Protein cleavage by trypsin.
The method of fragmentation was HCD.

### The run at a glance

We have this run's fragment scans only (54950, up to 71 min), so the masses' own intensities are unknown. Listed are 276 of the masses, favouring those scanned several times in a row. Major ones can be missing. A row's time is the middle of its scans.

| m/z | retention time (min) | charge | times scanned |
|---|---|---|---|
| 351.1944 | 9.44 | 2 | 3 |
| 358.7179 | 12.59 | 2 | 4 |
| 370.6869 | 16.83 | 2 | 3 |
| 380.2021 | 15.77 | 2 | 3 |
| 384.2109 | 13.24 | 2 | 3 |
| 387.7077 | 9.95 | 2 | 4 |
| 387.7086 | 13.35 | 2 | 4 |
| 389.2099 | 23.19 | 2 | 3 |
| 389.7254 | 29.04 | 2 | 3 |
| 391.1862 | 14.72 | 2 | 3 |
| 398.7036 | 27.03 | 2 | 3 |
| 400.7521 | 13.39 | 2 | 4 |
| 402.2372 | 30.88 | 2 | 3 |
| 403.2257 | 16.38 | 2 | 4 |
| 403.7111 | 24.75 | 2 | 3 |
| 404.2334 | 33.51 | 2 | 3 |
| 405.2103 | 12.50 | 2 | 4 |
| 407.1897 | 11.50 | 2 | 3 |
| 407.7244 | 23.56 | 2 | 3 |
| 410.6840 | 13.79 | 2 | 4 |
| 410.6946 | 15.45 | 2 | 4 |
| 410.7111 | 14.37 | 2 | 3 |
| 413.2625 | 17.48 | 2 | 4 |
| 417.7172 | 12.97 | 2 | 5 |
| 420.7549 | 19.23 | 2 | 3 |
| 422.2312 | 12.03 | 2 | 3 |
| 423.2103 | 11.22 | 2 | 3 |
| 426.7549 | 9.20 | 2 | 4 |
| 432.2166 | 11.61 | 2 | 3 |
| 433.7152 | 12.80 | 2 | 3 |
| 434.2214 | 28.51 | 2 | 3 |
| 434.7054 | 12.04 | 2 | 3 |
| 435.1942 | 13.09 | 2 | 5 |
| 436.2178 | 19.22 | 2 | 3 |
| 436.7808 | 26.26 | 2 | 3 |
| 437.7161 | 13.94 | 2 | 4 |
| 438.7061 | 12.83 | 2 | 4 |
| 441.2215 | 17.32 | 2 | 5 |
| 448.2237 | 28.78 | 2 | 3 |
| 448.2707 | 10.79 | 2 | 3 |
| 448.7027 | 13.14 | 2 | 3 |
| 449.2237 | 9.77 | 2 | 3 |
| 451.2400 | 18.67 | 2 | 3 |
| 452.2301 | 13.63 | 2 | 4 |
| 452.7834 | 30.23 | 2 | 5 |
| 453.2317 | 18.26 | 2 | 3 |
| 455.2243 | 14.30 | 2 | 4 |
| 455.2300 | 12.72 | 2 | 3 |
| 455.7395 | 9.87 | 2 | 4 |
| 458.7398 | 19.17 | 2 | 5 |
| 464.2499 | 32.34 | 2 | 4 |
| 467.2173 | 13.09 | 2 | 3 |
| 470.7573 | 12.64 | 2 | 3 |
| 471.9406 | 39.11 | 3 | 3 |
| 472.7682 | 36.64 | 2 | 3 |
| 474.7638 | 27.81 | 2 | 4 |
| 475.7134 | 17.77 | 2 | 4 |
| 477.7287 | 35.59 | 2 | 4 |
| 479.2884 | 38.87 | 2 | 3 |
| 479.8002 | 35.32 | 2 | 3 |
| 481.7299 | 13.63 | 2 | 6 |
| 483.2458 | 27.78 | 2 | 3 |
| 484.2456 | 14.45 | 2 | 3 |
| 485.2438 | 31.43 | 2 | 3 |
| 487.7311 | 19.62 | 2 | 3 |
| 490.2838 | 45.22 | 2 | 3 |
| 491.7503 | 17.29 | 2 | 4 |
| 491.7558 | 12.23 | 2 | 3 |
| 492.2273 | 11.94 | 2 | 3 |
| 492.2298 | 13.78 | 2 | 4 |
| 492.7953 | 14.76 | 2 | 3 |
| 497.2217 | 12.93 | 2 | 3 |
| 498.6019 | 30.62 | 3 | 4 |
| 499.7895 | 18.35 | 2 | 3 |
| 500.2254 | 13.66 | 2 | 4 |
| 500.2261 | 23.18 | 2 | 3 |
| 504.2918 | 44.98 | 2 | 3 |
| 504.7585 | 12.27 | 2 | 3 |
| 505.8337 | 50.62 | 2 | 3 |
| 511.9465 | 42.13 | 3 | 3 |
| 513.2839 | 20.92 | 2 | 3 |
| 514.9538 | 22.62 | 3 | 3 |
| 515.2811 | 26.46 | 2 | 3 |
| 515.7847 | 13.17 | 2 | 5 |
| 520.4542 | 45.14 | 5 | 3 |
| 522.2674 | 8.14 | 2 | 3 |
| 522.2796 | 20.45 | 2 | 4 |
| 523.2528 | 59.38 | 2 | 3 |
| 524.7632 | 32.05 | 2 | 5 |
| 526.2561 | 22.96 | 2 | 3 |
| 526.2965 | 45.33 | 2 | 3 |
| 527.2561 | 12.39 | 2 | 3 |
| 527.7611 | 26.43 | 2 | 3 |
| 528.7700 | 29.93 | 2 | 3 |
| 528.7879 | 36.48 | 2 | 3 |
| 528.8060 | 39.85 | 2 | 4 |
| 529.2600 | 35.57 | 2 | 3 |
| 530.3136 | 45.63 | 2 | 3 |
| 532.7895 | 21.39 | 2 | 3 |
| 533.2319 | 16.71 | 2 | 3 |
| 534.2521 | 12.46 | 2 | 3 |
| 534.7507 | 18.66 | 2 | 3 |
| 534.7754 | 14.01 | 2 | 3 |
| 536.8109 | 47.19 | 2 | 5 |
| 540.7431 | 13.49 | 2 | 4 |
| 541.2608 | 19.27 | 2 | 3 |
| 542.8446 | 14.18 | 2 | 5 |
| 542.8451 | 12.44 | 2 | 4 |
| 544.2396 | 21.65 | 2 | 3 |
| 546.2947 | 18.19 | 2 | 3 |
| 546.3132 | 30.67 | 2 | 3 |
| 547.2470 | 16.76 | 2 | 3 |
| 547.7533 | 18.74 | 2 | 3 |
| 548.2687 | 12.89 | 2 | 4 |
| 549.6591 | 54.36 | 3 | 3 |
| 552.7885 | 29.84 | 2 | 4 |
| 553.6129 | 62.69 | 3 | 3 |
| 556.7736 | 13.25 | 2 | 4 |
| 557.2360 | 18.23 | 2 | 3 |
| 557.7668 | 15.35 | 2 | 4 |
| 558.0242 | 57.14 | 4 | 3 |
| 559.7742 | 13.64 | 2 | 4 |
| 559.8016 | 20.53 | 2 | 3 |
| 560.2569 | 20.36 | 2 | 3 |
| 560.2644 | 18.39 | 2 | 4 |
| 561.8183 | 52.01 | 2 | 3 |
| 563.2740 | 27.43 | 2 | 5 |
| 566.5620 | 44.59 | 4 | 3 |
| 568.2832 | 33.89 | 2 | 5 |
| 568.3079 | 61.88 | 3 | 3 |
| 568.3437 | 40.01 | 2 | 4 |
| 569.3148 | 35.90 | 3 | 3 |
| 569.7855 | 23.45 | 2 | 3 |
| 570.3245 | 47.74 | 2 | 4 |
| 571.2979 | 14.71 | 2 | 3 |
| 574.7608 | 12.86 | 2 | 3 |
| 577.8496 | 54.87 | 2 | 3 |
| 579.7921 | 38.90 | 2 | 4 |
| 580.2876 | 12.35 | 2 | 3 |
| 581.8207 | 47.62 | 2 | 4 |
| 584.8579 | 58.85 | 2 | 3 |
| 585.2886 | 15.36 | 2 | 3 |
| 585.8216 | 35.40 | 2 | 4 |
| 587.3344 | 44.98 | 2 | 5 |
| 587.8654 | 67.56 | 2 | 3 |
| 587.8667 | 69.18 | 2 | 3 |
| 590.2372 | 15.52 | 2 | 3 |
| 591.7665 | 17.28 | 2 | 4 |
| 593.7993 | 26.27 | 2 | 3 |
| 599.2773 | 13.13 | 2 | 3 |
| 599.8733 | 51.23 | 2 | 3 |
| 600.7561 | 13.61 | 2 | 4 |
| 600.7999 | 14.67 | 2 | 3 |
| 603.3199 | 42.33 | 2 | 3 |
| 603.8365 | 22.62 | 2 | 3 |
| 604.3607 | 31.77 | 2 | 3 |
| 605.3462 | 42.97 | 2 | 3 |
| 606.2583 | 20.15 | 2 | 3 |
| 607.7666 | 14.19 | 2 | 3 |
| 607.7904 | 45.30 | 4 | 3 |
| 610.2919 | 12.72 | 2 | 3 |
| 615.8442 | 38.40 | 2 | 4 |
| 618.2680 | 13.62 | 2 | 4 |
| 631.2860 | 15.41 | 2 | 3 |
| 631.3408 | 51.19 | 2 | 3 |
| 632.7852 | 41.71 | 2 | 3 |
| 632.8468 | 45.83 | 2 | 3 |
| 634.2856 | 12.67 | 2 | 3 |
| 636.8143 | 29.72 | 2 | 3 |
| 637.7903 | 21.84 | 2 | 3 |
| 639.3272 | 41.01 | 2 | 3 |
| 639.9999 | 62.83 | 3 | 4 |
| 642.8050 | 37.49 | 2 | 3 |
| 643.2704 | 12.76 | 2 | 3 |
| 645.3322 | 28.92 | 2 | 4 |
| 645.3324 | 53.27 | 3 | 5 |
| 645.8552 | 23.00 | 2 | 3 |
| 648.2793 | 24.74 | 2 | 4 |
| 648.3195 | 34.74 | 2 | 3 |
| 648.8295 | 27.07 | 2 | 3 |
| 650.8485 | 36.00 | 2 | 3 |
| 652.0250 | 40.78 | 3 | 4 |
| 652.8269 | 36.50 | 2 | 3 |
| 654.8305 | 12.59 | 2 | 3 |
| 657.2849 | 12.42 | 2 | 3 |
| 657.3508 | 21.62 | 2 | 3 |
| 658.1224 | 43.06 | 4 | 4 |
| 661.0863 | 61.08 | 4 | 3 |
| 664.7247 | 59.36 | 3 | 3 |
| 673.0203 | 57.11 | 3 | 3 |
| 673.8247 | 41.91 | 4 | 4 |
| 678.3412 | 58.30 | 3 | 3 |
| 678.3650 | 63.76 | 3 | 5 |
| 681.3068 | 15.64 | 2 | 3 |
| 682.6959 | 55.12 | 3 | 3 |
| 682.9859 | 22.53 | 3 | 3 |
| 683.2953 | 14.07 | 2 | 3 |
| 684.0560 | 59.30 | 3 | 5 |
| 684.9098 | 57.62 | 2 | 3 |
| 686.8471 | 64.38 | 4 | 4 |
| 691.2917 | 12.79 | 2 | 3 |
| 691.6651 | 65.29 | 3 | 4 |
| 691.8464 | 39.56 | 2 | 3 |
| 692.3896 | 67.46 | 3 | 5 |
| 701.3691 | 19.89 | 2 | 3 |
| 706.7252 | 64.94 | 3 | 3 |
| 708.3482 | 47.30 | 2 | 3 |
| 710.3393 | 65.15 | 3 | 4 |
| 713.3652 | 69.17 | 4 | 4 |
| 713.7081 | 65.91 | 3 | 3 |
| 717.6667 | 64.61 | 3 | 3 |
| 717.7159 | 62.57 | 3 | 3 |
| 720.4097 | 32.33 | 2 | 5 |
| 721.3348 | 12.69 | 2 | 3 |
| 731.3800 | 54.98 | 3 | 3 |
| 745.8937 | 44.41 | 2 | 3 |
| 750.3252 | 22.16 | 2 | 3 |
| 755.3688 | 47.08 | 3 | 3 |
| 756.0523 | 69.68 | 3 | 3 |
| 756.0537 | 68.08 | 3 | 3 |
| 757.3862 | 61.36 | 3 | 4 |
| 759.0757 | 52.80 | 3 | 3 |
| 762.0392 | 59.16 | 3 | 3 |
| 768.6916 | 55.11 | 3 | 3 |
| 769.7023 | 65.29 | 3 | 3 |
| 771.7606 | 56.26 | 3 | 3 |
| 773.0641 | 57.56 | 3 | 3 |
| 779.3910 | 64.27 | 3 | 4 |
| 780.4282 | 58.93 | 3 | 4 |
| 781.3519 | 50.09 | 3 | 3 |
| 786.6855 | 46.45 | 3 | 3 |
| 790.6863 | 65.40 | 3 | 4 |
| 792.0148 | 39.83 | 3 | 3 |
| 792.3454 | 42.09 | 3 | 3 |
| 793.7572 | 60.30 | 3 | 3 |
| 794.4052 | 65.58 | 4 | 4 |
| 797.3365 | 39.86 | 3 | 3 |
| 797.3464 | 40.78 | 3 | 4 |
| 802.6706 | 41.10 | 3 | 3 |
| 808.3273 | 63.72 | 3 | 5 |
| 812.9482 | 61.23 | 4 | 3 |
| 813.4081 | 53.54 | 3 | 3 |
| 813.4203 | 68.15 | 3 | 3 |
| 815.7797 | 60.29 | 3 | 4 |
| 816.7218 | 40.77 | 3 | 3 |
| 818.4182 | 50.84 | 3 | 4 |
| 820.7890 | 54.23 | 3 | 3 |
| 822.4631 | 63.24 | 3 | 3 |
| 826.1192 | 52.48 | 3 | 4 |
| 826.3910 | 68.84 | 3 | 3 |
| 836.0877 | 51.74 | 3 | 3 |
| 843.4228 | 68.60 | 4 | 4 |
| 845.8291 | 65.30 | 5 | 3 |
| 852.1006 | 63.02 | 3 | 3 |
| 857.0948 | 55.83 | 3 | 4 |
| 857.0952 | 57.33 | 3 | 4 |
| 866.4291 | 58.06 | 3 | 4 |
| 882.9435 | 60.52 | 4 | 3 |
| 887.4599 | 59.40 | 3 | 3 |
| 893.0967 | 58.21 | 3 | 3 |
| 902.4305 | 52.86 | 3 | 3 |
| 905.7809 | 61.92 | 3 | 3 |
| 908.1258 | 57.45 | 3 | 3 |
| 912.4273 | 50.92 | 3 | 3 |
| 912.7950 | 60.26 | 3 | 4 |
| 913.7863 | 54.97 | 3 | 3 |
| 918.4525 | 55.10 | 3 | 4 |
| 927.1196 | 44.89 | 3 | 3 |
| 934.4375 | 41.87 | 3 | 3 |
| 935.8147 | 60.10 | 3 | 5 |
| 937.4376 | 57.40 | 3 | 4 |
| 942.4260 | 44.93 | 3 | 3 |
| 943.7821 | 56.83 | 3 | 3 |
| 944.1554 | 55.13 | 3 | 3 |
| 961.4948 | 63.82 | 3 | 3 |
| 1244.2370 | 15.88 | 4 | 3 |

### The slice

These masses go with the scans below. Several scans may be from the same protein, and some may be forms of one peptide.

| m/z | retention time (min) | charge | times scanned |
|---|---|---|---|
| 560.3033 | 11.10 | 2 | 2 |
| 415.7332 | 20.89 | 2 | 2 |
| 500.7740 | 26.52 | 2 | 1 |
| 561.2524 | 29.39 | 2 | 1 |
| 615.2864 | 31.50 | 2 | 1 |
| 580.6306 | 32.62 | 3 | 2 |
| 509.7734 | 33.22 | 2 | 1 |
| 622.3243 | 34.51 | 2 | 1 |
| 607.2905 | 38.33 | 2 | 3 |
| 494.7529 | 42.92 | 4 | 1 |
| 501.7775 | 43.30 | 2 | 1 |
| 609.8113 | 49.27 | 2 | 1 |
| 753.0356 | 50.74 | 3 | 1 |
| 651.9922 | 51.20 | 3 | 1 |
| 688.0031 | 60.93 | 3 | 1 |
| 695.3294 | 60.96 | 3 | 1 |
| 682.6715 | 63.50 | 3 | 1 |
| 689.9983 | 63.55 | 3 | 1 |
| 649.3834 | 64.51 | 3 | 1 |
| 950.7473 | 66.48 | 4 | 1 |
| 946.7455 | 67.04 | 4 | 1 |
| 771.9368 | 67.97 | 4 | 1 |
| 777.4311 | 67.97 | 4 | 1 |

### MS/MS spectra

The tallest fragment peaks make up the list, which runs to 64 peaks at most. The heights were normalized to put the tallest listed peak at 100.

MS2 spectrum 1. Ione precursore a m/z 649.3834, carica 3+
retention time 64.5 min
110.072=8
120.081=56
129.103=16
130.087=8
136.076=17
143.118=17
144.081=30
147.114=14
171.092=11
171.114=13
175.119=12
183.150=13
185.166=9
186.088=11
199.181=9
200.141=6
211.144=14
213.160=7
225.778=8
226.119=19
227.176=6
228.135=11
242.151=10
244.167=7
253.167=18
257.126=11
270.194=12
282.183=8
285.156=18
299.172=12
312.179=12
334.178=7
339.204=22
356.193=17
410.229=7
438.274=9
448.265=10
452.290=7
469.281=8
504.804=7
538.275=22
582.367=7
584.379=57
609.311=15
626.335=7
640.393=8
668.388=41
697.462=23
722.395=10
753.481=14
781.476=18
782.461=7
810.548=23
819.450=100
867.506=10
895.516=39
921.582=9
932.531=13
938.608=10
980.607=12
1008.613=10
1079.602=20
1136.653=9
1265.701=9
Explained peaks: y1 175.12; y2 312.18; y4 538.28; y5 609.31; y6 722.40; y7 819.45; y7++ 410.23; y8 932.53; y9 1079.60; y11 1265.70; b2 171.11; b3 285.16; b4 356.19; b5 469.28; b6 582.37; a2 143.12; int ANA 257.13; int PLA 282.18; int NAI 299.17; int SVF 334.18; imm(H) 110.07; imm(F) 120.08
First choice: VANAIIVSVFLPLAPEHR
ID confidence: 55%
Alternatives: VANAIIVSVFIPLAPEHR, 30%
I/L variants: identical fragment masses.
Probably mixed in: IRPPGFINLQILPQLVK/3 at m/z 649.40, with y1 147.11; b2 270.19; y5 584.38; b6 668.39; y6 697.46; b7 781.48; y7 810.55; b8 895.52; y8 938.61; b10 1136.65

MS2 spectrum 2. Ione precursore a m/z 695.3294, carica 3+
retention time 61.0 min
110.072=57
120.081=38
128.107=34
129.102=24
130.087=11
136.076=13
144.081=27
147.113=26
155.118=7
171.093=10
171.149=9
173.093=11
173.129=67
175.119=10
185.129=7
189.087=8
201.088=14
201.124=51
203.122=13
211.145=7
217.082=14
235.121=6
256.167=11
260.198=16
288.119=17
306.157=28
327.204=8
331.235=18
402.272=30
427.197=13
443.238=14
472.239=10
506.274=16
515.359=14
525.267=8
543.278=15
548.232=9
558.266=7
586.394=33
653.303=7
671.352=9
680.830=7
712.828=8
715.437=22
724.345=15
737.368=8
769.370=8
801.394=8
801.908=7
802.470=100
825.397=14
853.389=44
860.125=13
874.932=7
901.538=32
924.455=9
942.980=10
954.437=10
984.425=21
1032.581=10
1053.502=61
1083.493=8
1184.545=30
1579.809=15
Explained peaks: y1 175.12; y4 443.24; y5 558.27; y6 671.35; y12++ 712.83; y13++ 769.37; b2 201.09; y12-CH4SO++ 680.83; y13-CH4SO++ 737.37; a2 173.09; imm(F) 120.08
First choice: EAAFQIINDELM[+15.9949]LDGNPR with a sodium ion in place of a proton (+21.982 Da); the site is not settled
ID confidence: 40%
Alternatives: nothing close

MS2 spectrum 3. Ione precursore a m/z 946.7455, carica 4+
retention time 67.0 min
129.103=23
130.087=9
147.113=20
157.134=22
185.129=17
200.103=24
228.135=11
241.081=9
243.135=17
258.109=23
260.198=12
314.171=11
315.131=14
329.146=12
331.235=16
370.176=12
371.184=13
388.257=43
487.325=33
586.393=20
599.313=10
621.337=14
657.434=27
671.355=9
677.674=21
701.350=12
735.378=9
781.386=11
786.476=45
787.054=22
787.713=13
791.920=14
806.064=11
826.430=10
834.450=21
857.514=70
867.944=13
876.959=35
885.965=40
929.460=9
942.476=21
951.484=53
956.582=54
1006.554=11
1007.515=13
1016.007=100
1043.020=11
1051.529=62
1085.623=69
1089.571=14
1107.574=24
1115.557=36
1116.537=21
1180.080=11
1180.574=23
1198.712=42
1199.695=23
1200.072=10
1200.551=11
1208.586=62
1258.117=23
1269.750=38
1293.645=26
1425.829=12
Explained peaks: y1 147.11; y2 260.20; y3 331.24; y4 388.26; y5 487.33; y6 586.39; y7 657.43; y8 786.48; y9 857.51; y10 956.58; y11 1085.62; y12 1198.71; y13 1269.75; y15 1425.83; b5 621.34; b6 735.38; b7 834.45; b10 1107.57; b12++ 671.36; b15++ 791.92; b17++ 885.97; b18++ 951.48; b19++ 1016.01; b19+++ 677.67; b20++ 1051.53; b20+++ 701.35; b21++ 1115.56; b22++ 1180.08; b22+++ 787.05; b23++ 1208.59; b23+++ 806.06; b24++ 1258.12; b25++ 1293.65; y1-H2O 129.10; y1-NH3 130.09; b10-H2O 1089.57; b16-H2O++ 826.43; b17-H2O++ 876.96; b20-NH3++ 1043.02; b23-NH3++ 1200.07; int AI-CO 157.13; int AI 185.13; int AQ 200.10; int GVA 228.14; int IE 243.14; int QE 258.11; int AIE 314.17; int QEG 315.13; int EAQ 329.15; b22++ 13C 1180.57
First choice: LIQHENVTATPHLGASTMEAQEGVAIEVAEAVVGALK
ID confidence: 99%
Alternatives: nothing close

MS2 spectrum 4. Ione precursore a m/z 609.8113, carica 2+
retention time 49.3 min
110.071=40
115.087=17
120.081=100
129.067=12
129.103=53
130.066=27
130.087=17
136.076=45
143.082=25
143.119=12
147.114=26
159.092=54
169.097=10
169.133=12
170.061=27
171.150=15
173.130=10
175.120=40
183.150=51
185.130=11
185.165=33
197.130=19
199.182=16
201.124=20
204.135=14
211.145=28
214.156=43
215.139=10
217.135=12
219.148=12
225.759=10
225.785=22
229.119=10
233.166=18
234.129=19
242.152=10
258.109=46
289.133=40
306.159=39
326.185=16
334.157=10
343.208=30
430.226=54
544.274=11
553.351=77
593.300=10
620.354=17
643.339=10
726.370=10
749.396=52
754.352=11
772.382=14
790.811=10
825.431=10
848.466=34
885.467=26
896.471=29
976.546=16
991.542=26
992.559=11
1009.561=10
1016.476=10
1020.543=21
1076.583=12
Explained peaks: y1 147.11; y2 204.14; y4 430.23; y5 544.27; y6 643.34; y7 772.38; y8 885.47; b2 334.16; y1-H2O 129.10; y1-NH3 130.09; a2 306.16; imm(F) 120.08; imm(W) 159.09
First choice: WFLEVNPEGK
ID confidence: 99%
Alternatives: nothing close

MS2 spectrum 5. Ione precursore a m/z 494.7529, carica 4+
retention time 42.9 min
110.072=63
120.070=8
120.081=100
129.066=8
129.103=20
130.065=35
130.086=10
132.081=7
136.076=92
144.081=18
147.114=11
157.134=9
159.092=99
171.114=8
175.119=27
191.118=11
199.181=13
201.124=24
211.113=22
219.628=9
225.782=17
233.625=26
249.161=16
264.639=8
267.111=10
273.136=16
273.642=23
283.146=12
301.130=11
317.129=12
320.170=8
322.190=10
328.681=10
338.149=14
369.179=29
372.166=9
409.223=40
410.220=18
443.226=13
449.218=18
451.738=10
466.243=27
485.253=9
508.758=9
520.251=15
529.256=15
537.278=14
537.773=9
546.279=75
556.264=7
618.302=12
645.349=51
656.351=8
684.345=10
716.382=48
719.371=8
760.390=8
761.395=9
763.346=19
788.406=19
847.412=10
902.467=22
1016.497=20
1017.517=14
Explained peaks: y1 175.12; y2 322.19; y3 409.22; y4 546.28; y4++ 273.64; y5 645.35; y6 716.38; y7 902.47; y7++ 451.74; y8 1016.50; y8++ 508.76; b4 466.24; b4++ 233.63; b5 537.28; b6 684.35; b7 847.41; b7+++ 283.15; b9++ 537.77; y4-NH3 529.26; y4-H2O++ 264.64; y7-NH3++ 443.23; b4-NH3 449.22; b5-NH3 520.25; a6 656.35; int AV 171.11; int EH 267.11; int NW-CO 273.14; int NW 301.13; int AEH 338.15; int NWA 372.17; int LNWA 485.25; imm(H) 110.07; imm(F) 120.08; imm(Y) 136.08; imm(W) 159.09
First choice: KAEHAFYLNWAVHSFR
ID confidence: 99%
Alternatives: nothing close

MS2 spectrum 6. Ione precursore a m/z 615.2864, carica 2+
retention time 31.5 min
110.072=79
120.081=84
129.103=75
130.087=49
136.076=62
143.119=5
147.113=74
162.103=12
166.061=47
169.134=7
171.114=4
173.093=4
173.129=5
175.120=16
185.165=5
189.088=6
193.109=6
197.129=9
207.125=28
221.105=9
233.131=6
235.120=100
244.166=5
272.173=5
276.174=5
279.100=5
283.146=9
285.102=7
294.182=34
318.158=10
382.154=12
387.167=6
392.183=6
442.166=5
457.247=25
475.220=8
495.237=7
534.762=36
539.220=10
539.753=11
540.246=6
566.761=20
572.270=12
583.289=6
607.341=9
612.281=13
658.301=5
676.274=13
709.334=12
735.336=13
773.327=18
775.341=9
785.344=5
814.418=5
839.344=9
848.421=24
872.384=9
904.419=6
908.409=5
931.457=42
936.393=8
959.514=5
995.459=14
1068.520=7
Explained peaks: y1 147.11; y2 294.18; y3 457.25; y4 572.27; y5 735.34; y6 848.42; y7 995.46; y8++ 566.76; b2 235.12; b3 382.15; b4 495.24; b5 658.30; b6 773.33; b6++ 387.17; b7 936.39; y1-H2O 129.10; y1-NH3 130.09; y7-CH4SO 931.46; y8-CH4SO 1068.52; y8-CH4SO++ 534.76; b3-CH4SO 318.16; b6-CH4SO 709.33; a2 207.13; precursor-CH4SO++ 583.29; int YD 279.10; int HM[+15.9949] 285.10; int LYD 392.18; int M[+15.9949]LYD 539.22; imm(H) 110.07; imm(F) 120.08; imm(Y) 136.08
First choice: PHM[+15.9949]LYDYFK
ID confidence: 99%
Alternatives: nothing close

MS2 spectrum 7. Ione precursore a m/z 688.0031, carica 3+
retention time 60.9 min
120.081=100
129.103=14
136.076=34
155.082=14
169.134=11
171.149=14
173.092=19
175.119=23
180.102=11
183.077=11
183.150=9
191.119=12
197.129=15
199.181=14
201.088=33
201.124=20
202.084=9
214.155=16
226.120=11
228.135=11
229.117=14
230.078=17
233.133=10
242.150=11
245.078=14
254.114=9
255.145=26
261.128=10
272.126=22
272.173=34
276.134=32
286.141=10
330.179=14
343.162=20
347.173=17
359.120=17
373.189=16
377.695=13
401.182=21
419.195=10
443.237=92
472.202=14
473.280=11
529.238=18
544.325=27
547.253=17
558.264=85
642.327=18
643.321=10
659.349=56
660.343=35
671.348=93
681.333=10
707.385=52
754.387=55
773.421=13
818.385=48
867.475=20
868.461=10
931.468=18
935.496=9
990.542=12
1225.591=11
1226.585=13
Explained peaks: y1 175.12; y2 272.17; y4 443.24; y5 558.26; y6 671.35; y7 818.39; y8 931.47; b2 201.09; b3 272.13; b4 419.20; b5 547.25; b6 660.34; b7 773.42; y2-NH3 255.15; y7-CH4SO 754.39; y8-CH4SO 867.48; y11-CH4SO 1225.59; b2-H2O 183.08; b3-H2O 254.11; b4-H2O 401.18; b5-H2O 529.24; b6-H2O 642.33; a2 173.09; int LD-CO 201.12; int ND-CO 202.08; int QI-CO 214.16; int IN 228.14; int LD 229.12; int ND 230.08; int LM[+15.9949]-CO 233.13; int QI 242.15; int DE 245.08; int LM[+15.9949] 261.13; int FQ 276.13; int LDG 286.14; int IND 343.16; int AFQ 347.17; int NDE 359.12; int INDE 472.20; imm(F) 120.08; y11-CH4SO 13C 1226.59
First choice: EAAFQIINDELM[+15.9949]LDGNPR
ID confidence: 99%
Alternatives: nothing close

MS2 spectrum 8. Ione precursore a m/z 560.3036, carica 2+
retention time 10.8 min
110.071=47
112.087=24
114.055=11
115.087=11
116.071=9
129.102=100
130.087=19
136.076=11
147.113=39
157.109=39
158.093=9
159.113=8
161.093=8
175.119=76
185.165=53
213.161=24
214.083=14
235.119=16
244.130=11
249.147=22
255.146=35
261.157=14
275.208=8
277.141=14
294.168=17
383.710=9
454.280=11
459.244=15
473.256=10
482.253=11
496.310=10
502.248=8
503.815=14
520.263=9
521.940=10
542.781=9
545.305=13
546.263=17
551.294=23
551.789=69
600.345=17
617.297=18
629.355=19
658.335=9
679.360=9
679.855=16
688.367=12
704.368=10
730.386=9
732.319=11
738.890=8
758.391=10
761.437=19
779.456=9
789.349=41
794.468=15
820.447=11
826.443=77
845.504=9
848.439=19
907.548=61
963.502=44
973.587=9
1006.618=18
Explained peaks: y1 175.12; y6 600.35; y8 826.44; y9 963.50; y9++ 482.25; b2 294.17; b4 520.26; b8 848.44; y1-H2O 157.11; y1-NH3 158.09; y2-NH3 255.15; b2-NH3 277.14; b4-H2O 502.25; a8 820.45; precursor-NH3++ 551.79; imm(H) 110.07; imm(R-NH3) 112.09
First choice: RHPELAGSPR
ID confidence: 99%
Alternatives: nothing close

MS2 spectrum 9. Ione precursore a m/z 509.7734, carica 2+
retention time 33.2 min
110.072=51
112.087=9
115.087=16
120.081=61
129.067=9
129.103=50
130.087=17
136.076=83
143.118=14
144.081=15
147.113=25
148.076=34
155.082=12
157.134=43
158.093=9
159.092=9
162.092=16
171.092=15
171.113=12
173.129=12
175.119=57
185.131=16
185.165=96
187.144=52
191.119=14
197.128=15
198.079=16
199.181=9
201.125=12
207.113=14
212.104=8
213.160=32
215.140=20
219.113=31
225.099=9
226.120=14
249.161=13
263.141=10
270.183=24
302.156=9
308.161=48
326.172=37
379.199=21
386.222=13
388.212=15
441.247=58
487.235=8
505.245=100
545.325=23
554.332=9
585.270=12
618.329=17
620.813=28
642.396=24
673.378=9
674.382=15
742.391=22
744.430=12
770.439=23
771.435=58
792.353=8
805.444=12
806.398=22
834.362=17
Explained peaks: y1 147.11; y5 505.25; y6 618.33; y8 806.40; b2 213.16; b3 270.18; y1-H2O 129.10; y1-NH3 130.09; y5-CH4SO 441.25; y6-CH4SO 554.33; y8-CH4SO 742.39; a2 185.17; int LGM 302.16
First choice: VLGMIPGM[+15.9949]GK
ID confidence: 98%
Alternatives: nothing close

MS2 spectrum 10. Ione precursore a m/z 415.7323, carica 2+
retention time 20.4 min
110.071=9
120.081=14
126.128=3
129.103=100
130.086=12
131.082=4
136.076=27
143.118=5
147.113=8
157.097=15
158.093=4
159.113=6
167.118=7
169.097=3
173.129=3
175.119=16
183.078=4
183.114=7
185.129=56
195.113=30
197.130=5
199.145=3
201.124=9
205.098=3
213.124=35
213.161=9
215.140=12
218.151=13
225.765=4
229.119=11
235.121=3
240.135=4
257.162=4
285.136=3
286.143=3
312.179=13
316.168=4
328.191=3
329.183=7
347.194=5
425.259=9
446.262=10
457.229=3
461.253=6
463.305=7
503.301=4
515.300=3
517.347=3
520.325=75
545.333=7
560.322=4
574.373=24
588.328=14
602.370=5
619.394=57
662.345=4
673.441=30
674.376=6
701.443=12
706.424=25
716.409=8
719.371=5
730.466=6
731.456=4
Explained peaks: y1 147.11; y2 218.15; y3 347.19; y4 446.26; y5 545.33; y6 674.38; b2 157.10; b3 286.14; y1-NH3 130.09; y2-NH3 201.12; y3-H2O 329.18; a2 129.10; int VEV 328.19; int EVVE 457.23
First choice: GVEVVEAK
ID confidence: 95%
Alternatives: nothing close

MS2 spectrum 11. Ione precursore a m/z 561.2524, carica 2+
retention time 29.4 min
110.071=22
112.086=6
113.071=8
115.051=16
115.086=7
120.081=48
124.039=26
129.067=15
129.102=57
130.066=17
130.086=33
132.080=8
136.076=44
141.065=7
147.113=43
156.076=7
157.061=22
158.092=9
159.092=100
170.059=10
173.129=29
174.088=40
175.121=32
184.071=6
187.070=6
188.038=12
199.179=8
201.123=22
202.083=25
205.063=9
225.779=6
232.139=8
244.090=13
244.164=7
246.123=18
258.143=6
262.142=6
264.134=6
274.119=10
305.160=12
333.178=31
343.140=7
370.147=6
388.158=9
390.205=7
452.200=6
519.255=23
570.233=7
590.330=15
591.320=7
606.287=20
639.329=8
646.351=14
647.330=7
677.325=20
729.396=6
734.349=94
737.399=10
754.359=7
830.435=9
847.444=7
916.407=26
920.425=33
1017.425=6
Explained peaks: y1 147.11; y3 333.18; y4 519.26; y5 606.29; y6 677.33; y7 734.35; y8 920.43; b2 202.08; b3 388.16; y1-H2O 129.10; y1-NH3 130.09; y2-H2O 258.14; y8-NH3++ 452.20; b2-H2O 184.07; b3-H2O 370.15; a2 174.09; int GA 129.07; int GE 187.07; int SW-CO 246.12; int SW 274.12; imm(W) 159.09
First choice: NSWGASWGEK
ID confidence: 99%
Alternatives: nothing close

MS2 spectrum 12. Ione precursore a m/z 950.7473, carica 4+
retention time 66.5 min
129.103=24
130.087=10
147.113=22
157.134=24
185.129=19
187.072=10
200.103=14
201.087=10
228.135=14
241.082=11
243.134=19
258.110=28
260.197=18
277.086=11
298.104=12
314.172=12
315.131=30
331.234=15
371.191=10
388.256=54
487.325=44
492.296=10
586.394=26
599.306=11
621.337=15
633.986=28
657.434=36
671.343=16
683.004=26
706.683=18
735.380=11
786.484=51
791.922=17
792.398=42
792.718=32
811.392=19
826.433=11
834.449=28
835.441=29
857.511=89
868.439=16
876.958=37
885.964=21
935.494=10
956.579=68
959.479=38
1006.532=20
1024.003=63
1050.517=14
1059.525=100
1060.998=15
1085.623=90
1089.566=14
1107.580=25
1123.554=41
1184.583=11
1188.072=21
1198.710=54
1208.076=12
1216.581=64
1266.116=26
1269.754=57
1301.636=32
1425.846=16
Against scan 3, the neutral mass is about 16.01 Da heavier. The peaks in common include scan 3's y6, y7, y9, y10, y11, y12, y13 and y15. Shifted by that mass, divided by the ion's charge: scan 3's b18++ to 959.48, b19++ to 1024.00, b19+++ to 683.00, b20++ to 1059.53, b20+++ to 706.68.
Explained peaks: y1 147.11; y2 260.20; y3 331.23; y4 388.26; y5 487.33; y6 586.39; y7 657.43; y9 857.51; y10 956.58; y11 1085.62; y12 1198.71; y13 1269.75; y15 1425.85; b4 492.30; b5 621.34; b6 735.38; b7 834.45; b8 935.49; b9 1006.53; b10 1107.58; b15++ 791.92; b16++ 835.44; b17++ 885.96; b18++ 959.48; b19++ 1024.00; b19+++ 683.00; b20++ 1059.53; b20+++ 706.68; b21++ 1123.55; b22++ 1188.07; b23++ 1216.58; b23+++ 811.39; b24++ 1266.12; b25++ 1301.64; y1-H2O 129.10; y1-NH3 130.09; b10-H2O 1089.57; b16-H2O++ 826.43; b17-H2O++ 876.96; b20-H2O++ 1050.52; b23-NH3++ 1208.08; int AI-CO 157.13; int AI 185.13; int EG 187.07; int AQ 200.10; int EA 201.09; int GVA 228.14; int IE 243.13; int QE 258.11; int M[+15.9949]E 277.09; int AIE 314.17; int QEG 315.13; int TATP 371.19
First choice: LIQHENVTATPHLGASTM[+15.9949]EAQEGVAIEVAEAVVGALK
ID confidence: 99%
Alternatives: nothing close

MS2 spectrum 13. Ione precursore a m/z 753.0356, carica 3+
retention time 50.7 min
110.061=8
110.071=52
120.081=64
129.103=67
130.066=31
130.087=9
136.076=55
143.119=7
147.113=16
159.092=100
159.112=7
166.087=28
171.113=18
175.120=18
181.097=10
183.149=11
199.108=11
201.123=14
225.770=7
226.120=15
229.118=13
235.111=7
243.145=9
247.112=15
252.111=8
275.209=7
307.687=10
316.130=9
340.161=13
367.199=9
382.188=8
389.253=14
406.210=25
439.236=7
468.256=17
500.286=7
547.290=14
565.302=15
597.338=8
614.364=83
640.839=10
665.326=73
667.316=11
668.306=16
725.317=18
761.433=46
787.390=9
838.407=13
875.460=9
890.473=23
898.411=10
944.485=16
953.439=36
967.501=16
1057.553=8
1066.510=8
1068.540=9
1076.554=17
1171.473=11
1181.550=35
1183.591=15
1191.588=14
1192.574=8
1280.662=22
Explained peaks: y1 147.11; y2 275.21; y3 389.25; y5 614.36; y5++ 307.69; y6 761.43; y7 890.47; y8 1076.55; y9 1191.59; b3 406.21; b5 668.31; b6 725.32; b7 838.41; b8 953.44; b9 1066.51; b10 1181.55; y1-H2O 129.10; y1-NH3 130.09; y4-NH3 500.29; y5-NH3 597.34; int GI-CO 143.12; int GI 171.11; int ID-CO 201.12; int PQ 226.12; int ID 229.12; int NK 243.15; int WE 316.13; int PQN 340.16; int PQNK 468.26; imm(F) 120.08; imm(Y) 136.08; imm(W) 159.09
First choice: KYNFDGIDLDWEFPQNKK
ID confidence: 98%
Alternatives: nothing close

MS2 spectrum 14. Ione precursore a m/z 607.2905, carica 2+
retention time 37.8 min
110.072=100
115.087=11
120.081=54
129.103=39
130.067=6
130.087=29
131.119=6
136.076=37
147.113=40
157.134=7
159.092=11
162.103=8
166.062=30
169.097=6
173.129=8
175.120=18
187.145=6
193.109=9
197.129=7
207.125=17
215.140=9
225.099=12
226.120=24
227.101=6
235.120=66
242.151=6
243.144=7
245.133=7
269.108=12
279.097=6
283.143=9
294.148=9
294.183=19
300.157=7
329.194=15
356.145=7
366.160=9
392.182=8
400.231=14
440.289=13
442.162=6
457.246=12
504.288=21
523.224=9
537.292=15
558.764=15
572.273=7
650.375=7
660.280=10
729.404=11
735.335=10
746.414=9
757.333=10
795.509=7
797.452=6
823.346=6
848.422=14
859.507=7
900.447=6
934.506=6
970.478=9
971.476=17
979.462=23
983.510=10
Relative to scan 6, the neutral mass is about 15.99 Da lighter. Shared peaks include that scan's b2, y1, y2, y3, y4, y5 and y6. Shifted by that mass, divided by the ion's charge: scan 6's b3 to 366.16, b6 to 757.33, y7 to 979.46, y8++ to 558.76.
Explained peaks: y1 147.11; y2 294.18; y3 457.25; y4 572.27; y5 735.34; y6 848.42; y7 979.46; y8++ 558.76; b2 235.12; b3 366.16; b6 757.33; y1-H2O 129.10; y1-NH3 130.09; a2 207.13; int ML 245.13; int HM 269.11; int YD 279.10; int LYD 392.18; int YDY 442.16; int MLYD 523.22; imm(H) 110.07; imm(F) 120.08; imm(Y) 136.08
First choice: PHMLYDYFK
ID confidence: 99%
Alternatives: nothing close

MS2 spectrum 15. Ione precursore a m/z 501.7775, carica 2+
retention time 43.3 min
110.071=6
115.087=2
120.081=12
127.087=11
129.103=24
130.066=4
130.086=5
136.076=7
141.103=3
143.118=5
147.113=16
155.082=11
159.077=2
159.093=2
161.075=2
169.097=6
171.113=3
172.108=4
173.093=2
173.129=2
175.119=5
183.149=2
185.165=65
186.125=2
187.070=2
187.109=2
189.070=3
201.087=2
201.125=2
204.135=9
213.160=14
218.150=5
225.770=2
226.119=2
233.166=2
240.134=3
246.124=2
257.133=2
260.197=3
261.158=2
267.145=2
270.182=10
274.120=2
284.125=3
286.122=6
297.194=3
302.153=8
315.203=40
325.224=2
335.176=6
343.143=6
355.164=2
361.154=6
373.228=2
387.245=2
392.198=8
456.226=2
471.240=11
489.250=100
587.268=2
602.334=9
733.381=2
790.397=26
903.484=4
Relative to scan 9, this peptide measures about 15.99 Da lighter. The peaks in common include that scan's b2, b3 and y1. Shifted by that mass: scan 9's y5 to 489.25, y6 to 602.33, y8 to 790.40.
Explained peaks: y1 147.11; y2 204.14; y3 335.18; y4 392.20; y5 489.25; y6 602.33; y7 733.38; y8 790.40; y9 903.48; b2 213.16; b3 270.18; y1-H2O 129.10; y1-NH3 130.09; y2-H2O 186.13; y2-NH3 187.11; a2 185.17; int PG-CO 127.09; int LG-CO 143.12; int PG 155.08; int GM-CO 161.08; int LG 171.11; int GM 189.07; int PGM 286.12; int LGM 302.15; int PGMG 343.14
First choice: VLGMIPGMGK
ID confidence: 99%
Alternatives: nothing close

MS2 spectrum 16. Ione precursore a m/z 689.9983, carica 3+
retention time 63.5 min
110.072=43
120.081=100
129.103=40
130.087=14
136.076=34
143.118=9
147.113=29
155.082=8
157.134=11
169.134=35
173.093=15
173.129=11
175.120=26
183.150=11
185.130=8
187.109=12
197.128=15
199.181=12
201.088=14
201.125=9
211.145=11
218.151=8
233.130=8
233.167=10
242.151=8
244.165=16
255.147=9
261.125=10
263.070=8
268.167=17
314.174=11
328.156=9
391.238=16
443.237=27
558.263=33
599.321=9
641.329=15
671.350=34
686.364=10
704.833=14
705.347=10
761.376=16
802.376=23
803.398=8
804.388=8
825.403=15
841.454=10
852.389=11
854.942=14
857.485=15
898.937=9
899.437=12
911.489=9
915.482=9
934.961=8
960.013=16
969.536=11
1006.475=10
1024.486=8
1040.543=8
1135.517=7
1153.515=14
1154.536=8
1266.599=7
Against scan 7, the neutral mass is about 5.99 Da heavier. The peaks in common include that scan's b2, y1, y4, y5 and y6.
Explained peaks: y1 175.12; y4 443.24; y5 558.26; y6 671.35; y8 915.48; y12++ 704.83; y13++ 761.38; y14++ 825.40; y15++ 898.94; b2 201.09; b9 1024.49; b10 1153.52; b11 1266.60; y2-NH3 255.15; b9-H2O 1006.48; b10-H2O 1135.52; a2 173.09; imm(F) 120.08; y15++ 13C 899.44
First choice: EAAFQIINDELMLDGNPR, carrying a sodium ion in place of a proton (+21.982 Da) at an undetermined site
ID confidence: 90%
Alternatives: nothing close

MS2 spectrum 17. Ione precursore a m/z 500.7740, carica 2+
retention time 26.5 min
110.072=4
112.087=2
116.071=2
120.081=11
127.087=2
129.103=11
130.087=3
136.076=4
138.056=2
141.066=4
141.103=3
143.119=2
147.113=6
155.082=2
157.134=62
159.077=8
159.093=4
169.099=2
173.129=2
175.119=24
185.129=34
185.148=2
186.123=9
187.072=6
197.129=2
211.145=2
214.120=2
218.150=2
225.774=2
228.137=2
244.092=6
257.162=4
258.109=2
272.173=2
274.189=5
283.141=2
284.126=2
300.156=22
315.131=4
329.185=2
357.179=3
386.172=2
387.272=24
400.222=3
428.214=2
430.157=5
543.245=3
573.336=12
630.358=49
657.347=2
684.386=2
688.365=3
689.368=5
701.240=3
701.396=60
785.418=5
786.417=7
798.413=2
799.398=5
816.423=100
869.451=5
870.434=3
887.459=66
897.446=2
Explained peaks: y1 175.12; y2 274.19; y3 387.27; y5 573.34; y6 630.36; y7 701.40; y8 816.42; y9 887.46; b2 185.13; b3 300.16; b5 428.21; y2-NH3 257.16; y8-H2O 798.41; y8-NH3 799.40; y9-H2O 869.45; y9-NH3 870.43; a2 157.13; a5 400.22; int AD-CO 159.08; int AD 187.07; int DAG 244.09; int ADA 258.11; int ADAG 315.13; int GADI 357.18; imm(R-NH3) 112.09
First choice: IADAGADIVR
ID confidence: 99%
Alternatives: nothing close

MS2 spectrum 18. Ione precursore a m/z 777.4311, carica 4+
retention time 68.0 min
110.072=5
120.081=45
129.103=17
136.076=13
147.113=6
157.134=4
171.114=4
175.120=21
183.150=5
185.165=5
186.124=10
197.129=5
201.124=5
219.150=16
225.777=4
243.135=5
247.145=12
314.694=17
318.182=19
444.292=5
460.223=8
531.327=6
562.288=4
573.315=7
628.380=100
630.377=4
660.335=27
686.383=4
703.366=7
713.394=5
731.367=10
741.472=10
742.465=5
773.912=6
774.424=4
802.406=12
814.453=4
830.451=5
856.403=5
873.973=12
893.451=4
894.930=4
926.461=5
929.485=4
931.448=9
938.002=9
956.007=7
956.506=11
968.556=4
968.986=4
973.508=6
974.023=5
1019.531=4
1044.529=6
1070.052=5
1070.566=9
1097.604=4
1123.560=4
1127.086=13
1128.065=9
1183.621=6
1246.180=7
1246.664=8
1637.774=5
Explained peaks: y1 175.12; y4 444.29; y5 531.33; y6 628.38; y6++ 314.69; y7 741.47; y14++ 773.91; y15++ 830.45; y16++ 873.97; y17++ 938.00; y18++ 973.51; y23++ 1246.18; b2 247.15; b3 318.18; b18++ 956.01; b20++ 1070.05; b21++ 1127.09; b22++ 1183.62; y17-NH3++ 929.49; a2 219.15; int LG 171.11; int GK 186.12; int PV 197.13; int VT 201.12; imm(F) 120.08; b18++ 13C 956.51
First choice: VFALGKPVTFTAQSIAQEVENLIPSGLVR and a sodium ion in place of a proton (+21.982 Da), position not fixed by the fragments
ID confidence: 90%
Alternatives: nothing close

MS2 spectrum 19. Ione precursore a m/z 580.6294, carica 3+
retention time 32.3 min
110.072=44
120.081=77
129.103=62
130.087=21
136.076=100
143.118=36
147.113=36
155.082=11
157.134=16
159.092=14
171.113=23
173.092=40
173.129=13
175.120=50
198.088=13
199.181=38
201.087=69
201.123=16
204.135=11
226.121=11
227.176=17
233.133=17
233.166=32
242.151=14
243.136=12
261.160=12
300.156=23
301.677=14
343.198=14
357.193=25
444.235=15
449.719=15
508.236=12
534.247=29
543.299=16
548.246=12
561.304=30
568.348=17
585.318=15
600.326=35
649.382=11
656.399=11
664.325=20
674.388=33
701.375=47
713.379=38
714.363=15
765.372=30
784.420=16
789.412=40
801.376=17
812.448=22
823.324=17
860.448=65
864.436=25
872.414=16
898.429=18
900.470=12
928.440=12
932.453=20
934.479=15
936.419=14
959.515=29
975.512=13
Explained peaks: y1 175.12; y3 508.24; y5 664.33; y6 765.37; y7 928.44; b5 585.32; b6 713.38; b6++ 357.19; b7 812.45; b8 975.51; y3-CH4SO 444.24; y5-CH4SO 600.33; y6-CH4SO 701.38; y7-CH4SO 864.44; b6-CH4SO 649.38; a2 233.13; imm(Y) 136.08; imm(W) 159.09
First choice: IM[+15.9949]RPAQVYTGVWM[+15.9949]R
ID confidence: 99%
Alternatives: nothing close

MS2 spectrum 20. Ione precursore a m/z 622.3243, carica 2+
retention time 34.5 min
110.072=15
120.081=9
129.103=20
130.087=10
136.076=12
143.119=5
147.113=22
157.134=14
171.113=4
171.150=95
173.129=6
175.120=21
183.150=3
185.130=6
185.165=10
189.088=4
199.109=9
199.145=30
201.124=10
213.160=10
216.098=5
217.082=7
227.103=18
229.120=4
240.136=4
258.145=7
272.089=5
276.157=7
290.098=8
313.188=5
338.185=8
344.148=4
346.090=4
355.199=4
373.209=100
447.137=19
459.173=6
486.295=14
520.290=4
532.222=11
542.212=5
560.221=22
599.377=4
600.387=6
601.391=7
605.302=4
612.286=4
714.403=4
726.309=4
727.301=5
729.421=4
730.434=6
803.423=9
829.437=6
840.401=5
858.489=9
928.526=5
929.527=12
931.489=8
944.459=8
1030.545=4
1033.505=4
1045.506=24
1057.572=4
Explained peaks: y1 147.11; y2 276.16; y3 373.21; y8 944.46; y9 1045.51; b2 199.15; y1-H2O 129.10; y1-NH3 130.09; y2-H2O 258.15; y3-H2O 355.20; a2 171.15; int VT-CO 173.13; int IV-CO 185.17; int PE-CO 199.11; int VT 201.12; int IV 213.16; int PE 227.10; int DI 229.12; int DDI 344.15
First choice: VVTEDDIVPEK
ID confidence: 98%
Alternatives: nothing close

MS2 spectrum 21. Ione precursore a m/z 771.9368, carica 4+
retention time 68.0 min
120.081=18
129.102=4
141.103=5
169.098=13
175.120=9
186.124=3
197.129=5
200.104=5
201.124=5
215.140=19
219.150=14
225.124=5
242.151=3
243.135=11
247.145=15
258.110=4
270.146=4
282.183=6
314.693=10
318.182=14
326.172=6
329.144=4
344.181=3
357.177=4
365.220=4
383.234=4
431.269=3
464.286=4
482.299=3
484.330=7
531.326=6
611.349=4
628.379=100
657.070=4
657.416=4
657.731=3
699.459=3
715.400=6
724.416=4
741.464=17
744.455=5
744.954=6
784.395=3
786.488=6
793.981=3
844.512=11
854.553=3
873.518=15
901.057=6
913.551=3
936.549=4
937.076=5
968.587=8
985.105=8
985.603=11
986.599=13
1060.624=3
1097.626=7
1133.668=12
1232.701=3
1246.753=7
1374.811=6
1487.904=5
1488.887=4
Against scan 18, this peptide measures about 21.98 Da lighter. Shared peaks include that scan's b2, b3, y1, y5, y6, y6++ and y7.
Explained peaks: y1 175.12; y5 531.33; y6 628.38; y6++ 314.69; y7 741.46; y8 854.55; y9 968.59; y10 1097.63; b2 247.15; b3 318.18; b4 431.27; b9 913.55; b10 1060.62; b12 1232.70; y6-NH3 611.35; b14-H2O++ 715.40; a2 219.15; int GK 186.12; int PV 197.13; int AQ 200.10; int VT 201.12; int ALG 242.15; int QE 258.11; int AQE 329.14; int QEV 357.18; imm(F) 120.08
First choice: VFALGKPVTFTAQSIAQEVENLIPSGLVR
ID confidence: 90%
Alternatives: nothing close
Probably mixed in: ELTPAITVLQLFLSSSKPVLR/3 at m/z 771.46, with b2 243.14; b3 344.18; y7 786.49; y8 873.52; y9 986.60; y10 1133.67; y11 1246.75; y12 1374.81; y13 1487.90

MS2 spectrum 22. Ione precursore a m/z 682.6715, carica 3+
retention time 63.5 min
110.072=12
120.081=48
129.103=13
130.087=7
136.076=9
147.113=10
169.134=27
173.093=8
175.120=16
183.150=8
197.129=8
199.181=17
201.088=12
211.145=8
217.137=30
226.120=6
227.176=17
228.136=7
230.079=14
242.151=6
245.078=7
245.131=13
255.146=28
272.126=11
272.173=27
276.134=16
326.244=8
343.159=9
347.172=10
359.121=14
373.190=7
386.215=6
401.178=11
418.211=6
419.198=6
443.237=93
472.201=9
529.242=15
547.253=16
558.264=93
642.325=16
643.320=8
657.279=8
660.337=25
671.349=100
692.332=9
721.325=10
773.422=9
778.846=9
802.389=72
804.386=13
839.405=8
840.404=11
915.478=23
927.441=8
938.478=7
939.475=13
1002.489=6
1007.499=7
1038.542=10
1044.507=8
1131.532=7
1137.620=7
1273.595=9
Relative to scan 7, this peptide measures about 15.99 Da lighter. Recurring here: scan 7's b5, b6, b7, y1, y2, y4, y5 and y6. Shifted by that mass: scan 7's y7 to 802.39, y8 to 915.48.
Explained peaks: y1 175.12; y2 272.17; y3 386.22; y4 443.24; y5 558.26; y6 671.35; y7 802.39; y8 915.48; y9 1044.51; y11 1273.60; b2 201.09; b3 272.13; b4 419.20; b5 547.25; b6 660.34; b7 773.42; b9 1002.49; b10 1131.53; y2-NH3 255.15; b4-H2O 401.18; b5-H2O 529.24; b6-H2O 642.33; a2 173.09; int II-CO 199.18; int LM-CO 217.14; int II 227.18; int IN 228.14; int ND 230.08; int QI 242.15; int DE 245.08; int LM 245.13; int FQ 276.13; int IND 343.16; int AFQ 347.17; int NDE 359.12; int AAFQ 418.21; imm(F) 120.08
First choice: EAAFQIINDELMLDGNPR
ID confidence: 99%
Alternatives: nothing close

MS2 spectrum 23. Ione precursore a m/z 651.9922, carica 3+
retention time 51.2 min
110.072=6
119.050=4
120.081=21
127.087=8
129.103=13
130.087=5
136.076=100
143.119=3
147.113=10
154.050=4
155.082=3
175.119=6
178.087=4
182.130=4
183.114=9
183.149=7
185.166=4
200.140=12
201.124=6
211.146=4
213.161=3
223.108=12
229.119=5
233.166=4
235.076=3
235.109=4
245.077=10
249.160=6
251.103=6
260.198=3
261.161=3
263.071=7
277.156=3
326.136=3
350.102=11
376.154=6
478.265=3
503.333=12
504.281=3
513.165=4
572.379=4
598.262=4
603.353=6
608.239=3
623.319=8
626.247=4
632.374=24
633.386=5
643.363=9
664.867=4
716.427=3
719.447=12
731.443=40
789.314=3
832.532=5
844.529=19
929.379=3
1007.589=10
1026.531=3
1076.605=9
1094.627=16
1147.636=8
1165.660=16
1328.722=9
Explained peaks: y1 147.11; y4 503.33; y5 632.37; y6 731.44; y7 844.53; y8 1007.59; y9 1094.63; y10 1165.66; y11 1328.72; y11++ 664.87; b2 251.10; b4 513.17; b5 626.25; b6 789.31; y1-H2O 129.10; y1-NH3 130.09; y3-NH3++ 200.14; y9-H2O 1076.61; b5-H2O 608.24; b8-H2O 929.38; a2 223.11; int SL-H2O 183.11; int IV-CO 185.17; int SL 201.12; int IV 213.16; int DL 229.12; int SM[+15.9949] 235.08; int YA 235.11; int LY-CO 249.16; int M[+15.9949]D 263.07; int LY 277.16; int SM[+15.9949]D 350.10; int M[+15.9949]DL 376.15; imm(Y) 136.08
First choice: YSM[+15.9949]DLYASYIVESLRK
ID confidence: 99%
Alternatives: nothing close

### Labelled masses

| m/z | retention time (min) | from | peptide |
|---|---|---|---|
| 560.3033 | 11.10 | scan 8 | RHPELAGSPR |
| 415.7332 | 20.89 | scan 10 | GVEVVEAK |
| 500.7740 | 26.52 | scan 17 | IADAGADIVR |
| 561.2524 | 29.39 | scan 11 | NSWGASWGEK |
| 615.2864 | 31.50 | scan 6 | PHM[+15.9949]LYDYFK |
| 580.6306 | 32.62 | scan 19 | IM[+15.9949]RPAQVYTGVWM[+15.9949]R |
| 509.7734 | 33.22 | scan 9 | VLGMIPGM[+15.9949]GK |
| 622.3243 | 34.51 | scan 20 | VVTEDDIVPEK |
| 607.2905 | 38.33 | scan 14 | PHMLYDYFK |
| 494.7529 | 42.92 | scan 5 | KAEHAFYLNWAVHSFR |
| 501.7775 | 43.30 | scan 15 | VLGMIPGMGK |
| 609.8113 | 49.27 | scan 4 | WFLEVNPEGK |
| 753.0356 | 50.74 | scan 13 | KYNFDGIDLDWEFPQNKK |
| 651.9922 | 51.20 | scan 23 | YSM[+15.9949]DLYASYIVESLRK |
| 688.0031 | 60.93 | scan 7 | EAAFQIINDELM[+15.9949]LDGNPR |
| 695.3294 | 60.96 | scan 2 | EAAFQIINDELM[+15.9949]LDGNPR, carrying a sodium ion in place of a proton (+21.982 Da) at an undetermined site (only a guess) |
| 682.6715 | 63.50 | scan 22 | EAAFQIINDELMLDGNPR |
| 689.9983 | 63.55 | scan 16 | EAAFQIINDELMLDGNPR with a sodium ion in place of a proton (+21.982 Da); the site is not settled |
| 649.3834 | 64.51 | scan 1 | VANAIIVSVFLPLAPEHR (I or L uncertain) |
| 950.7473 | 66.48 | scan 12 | LIQHENVTATPHLGASTM[+15.9949]EAQEGVAIEVAEAVVGALK |
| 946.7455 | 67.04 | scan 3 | LIQHENVTATPHLGASTMEAQEGVAIEVAEAVVGALK |
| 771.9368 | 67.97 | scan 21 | VFALGKPVTFTAQSIAQEVENLIPSGLVR |
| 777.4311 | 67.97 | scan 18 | VFALGKPVTFTAQSIAQEVENLIPSGLVR, carrying a sodium ion in place of a proton (+21.982 Da) at an undetermined site |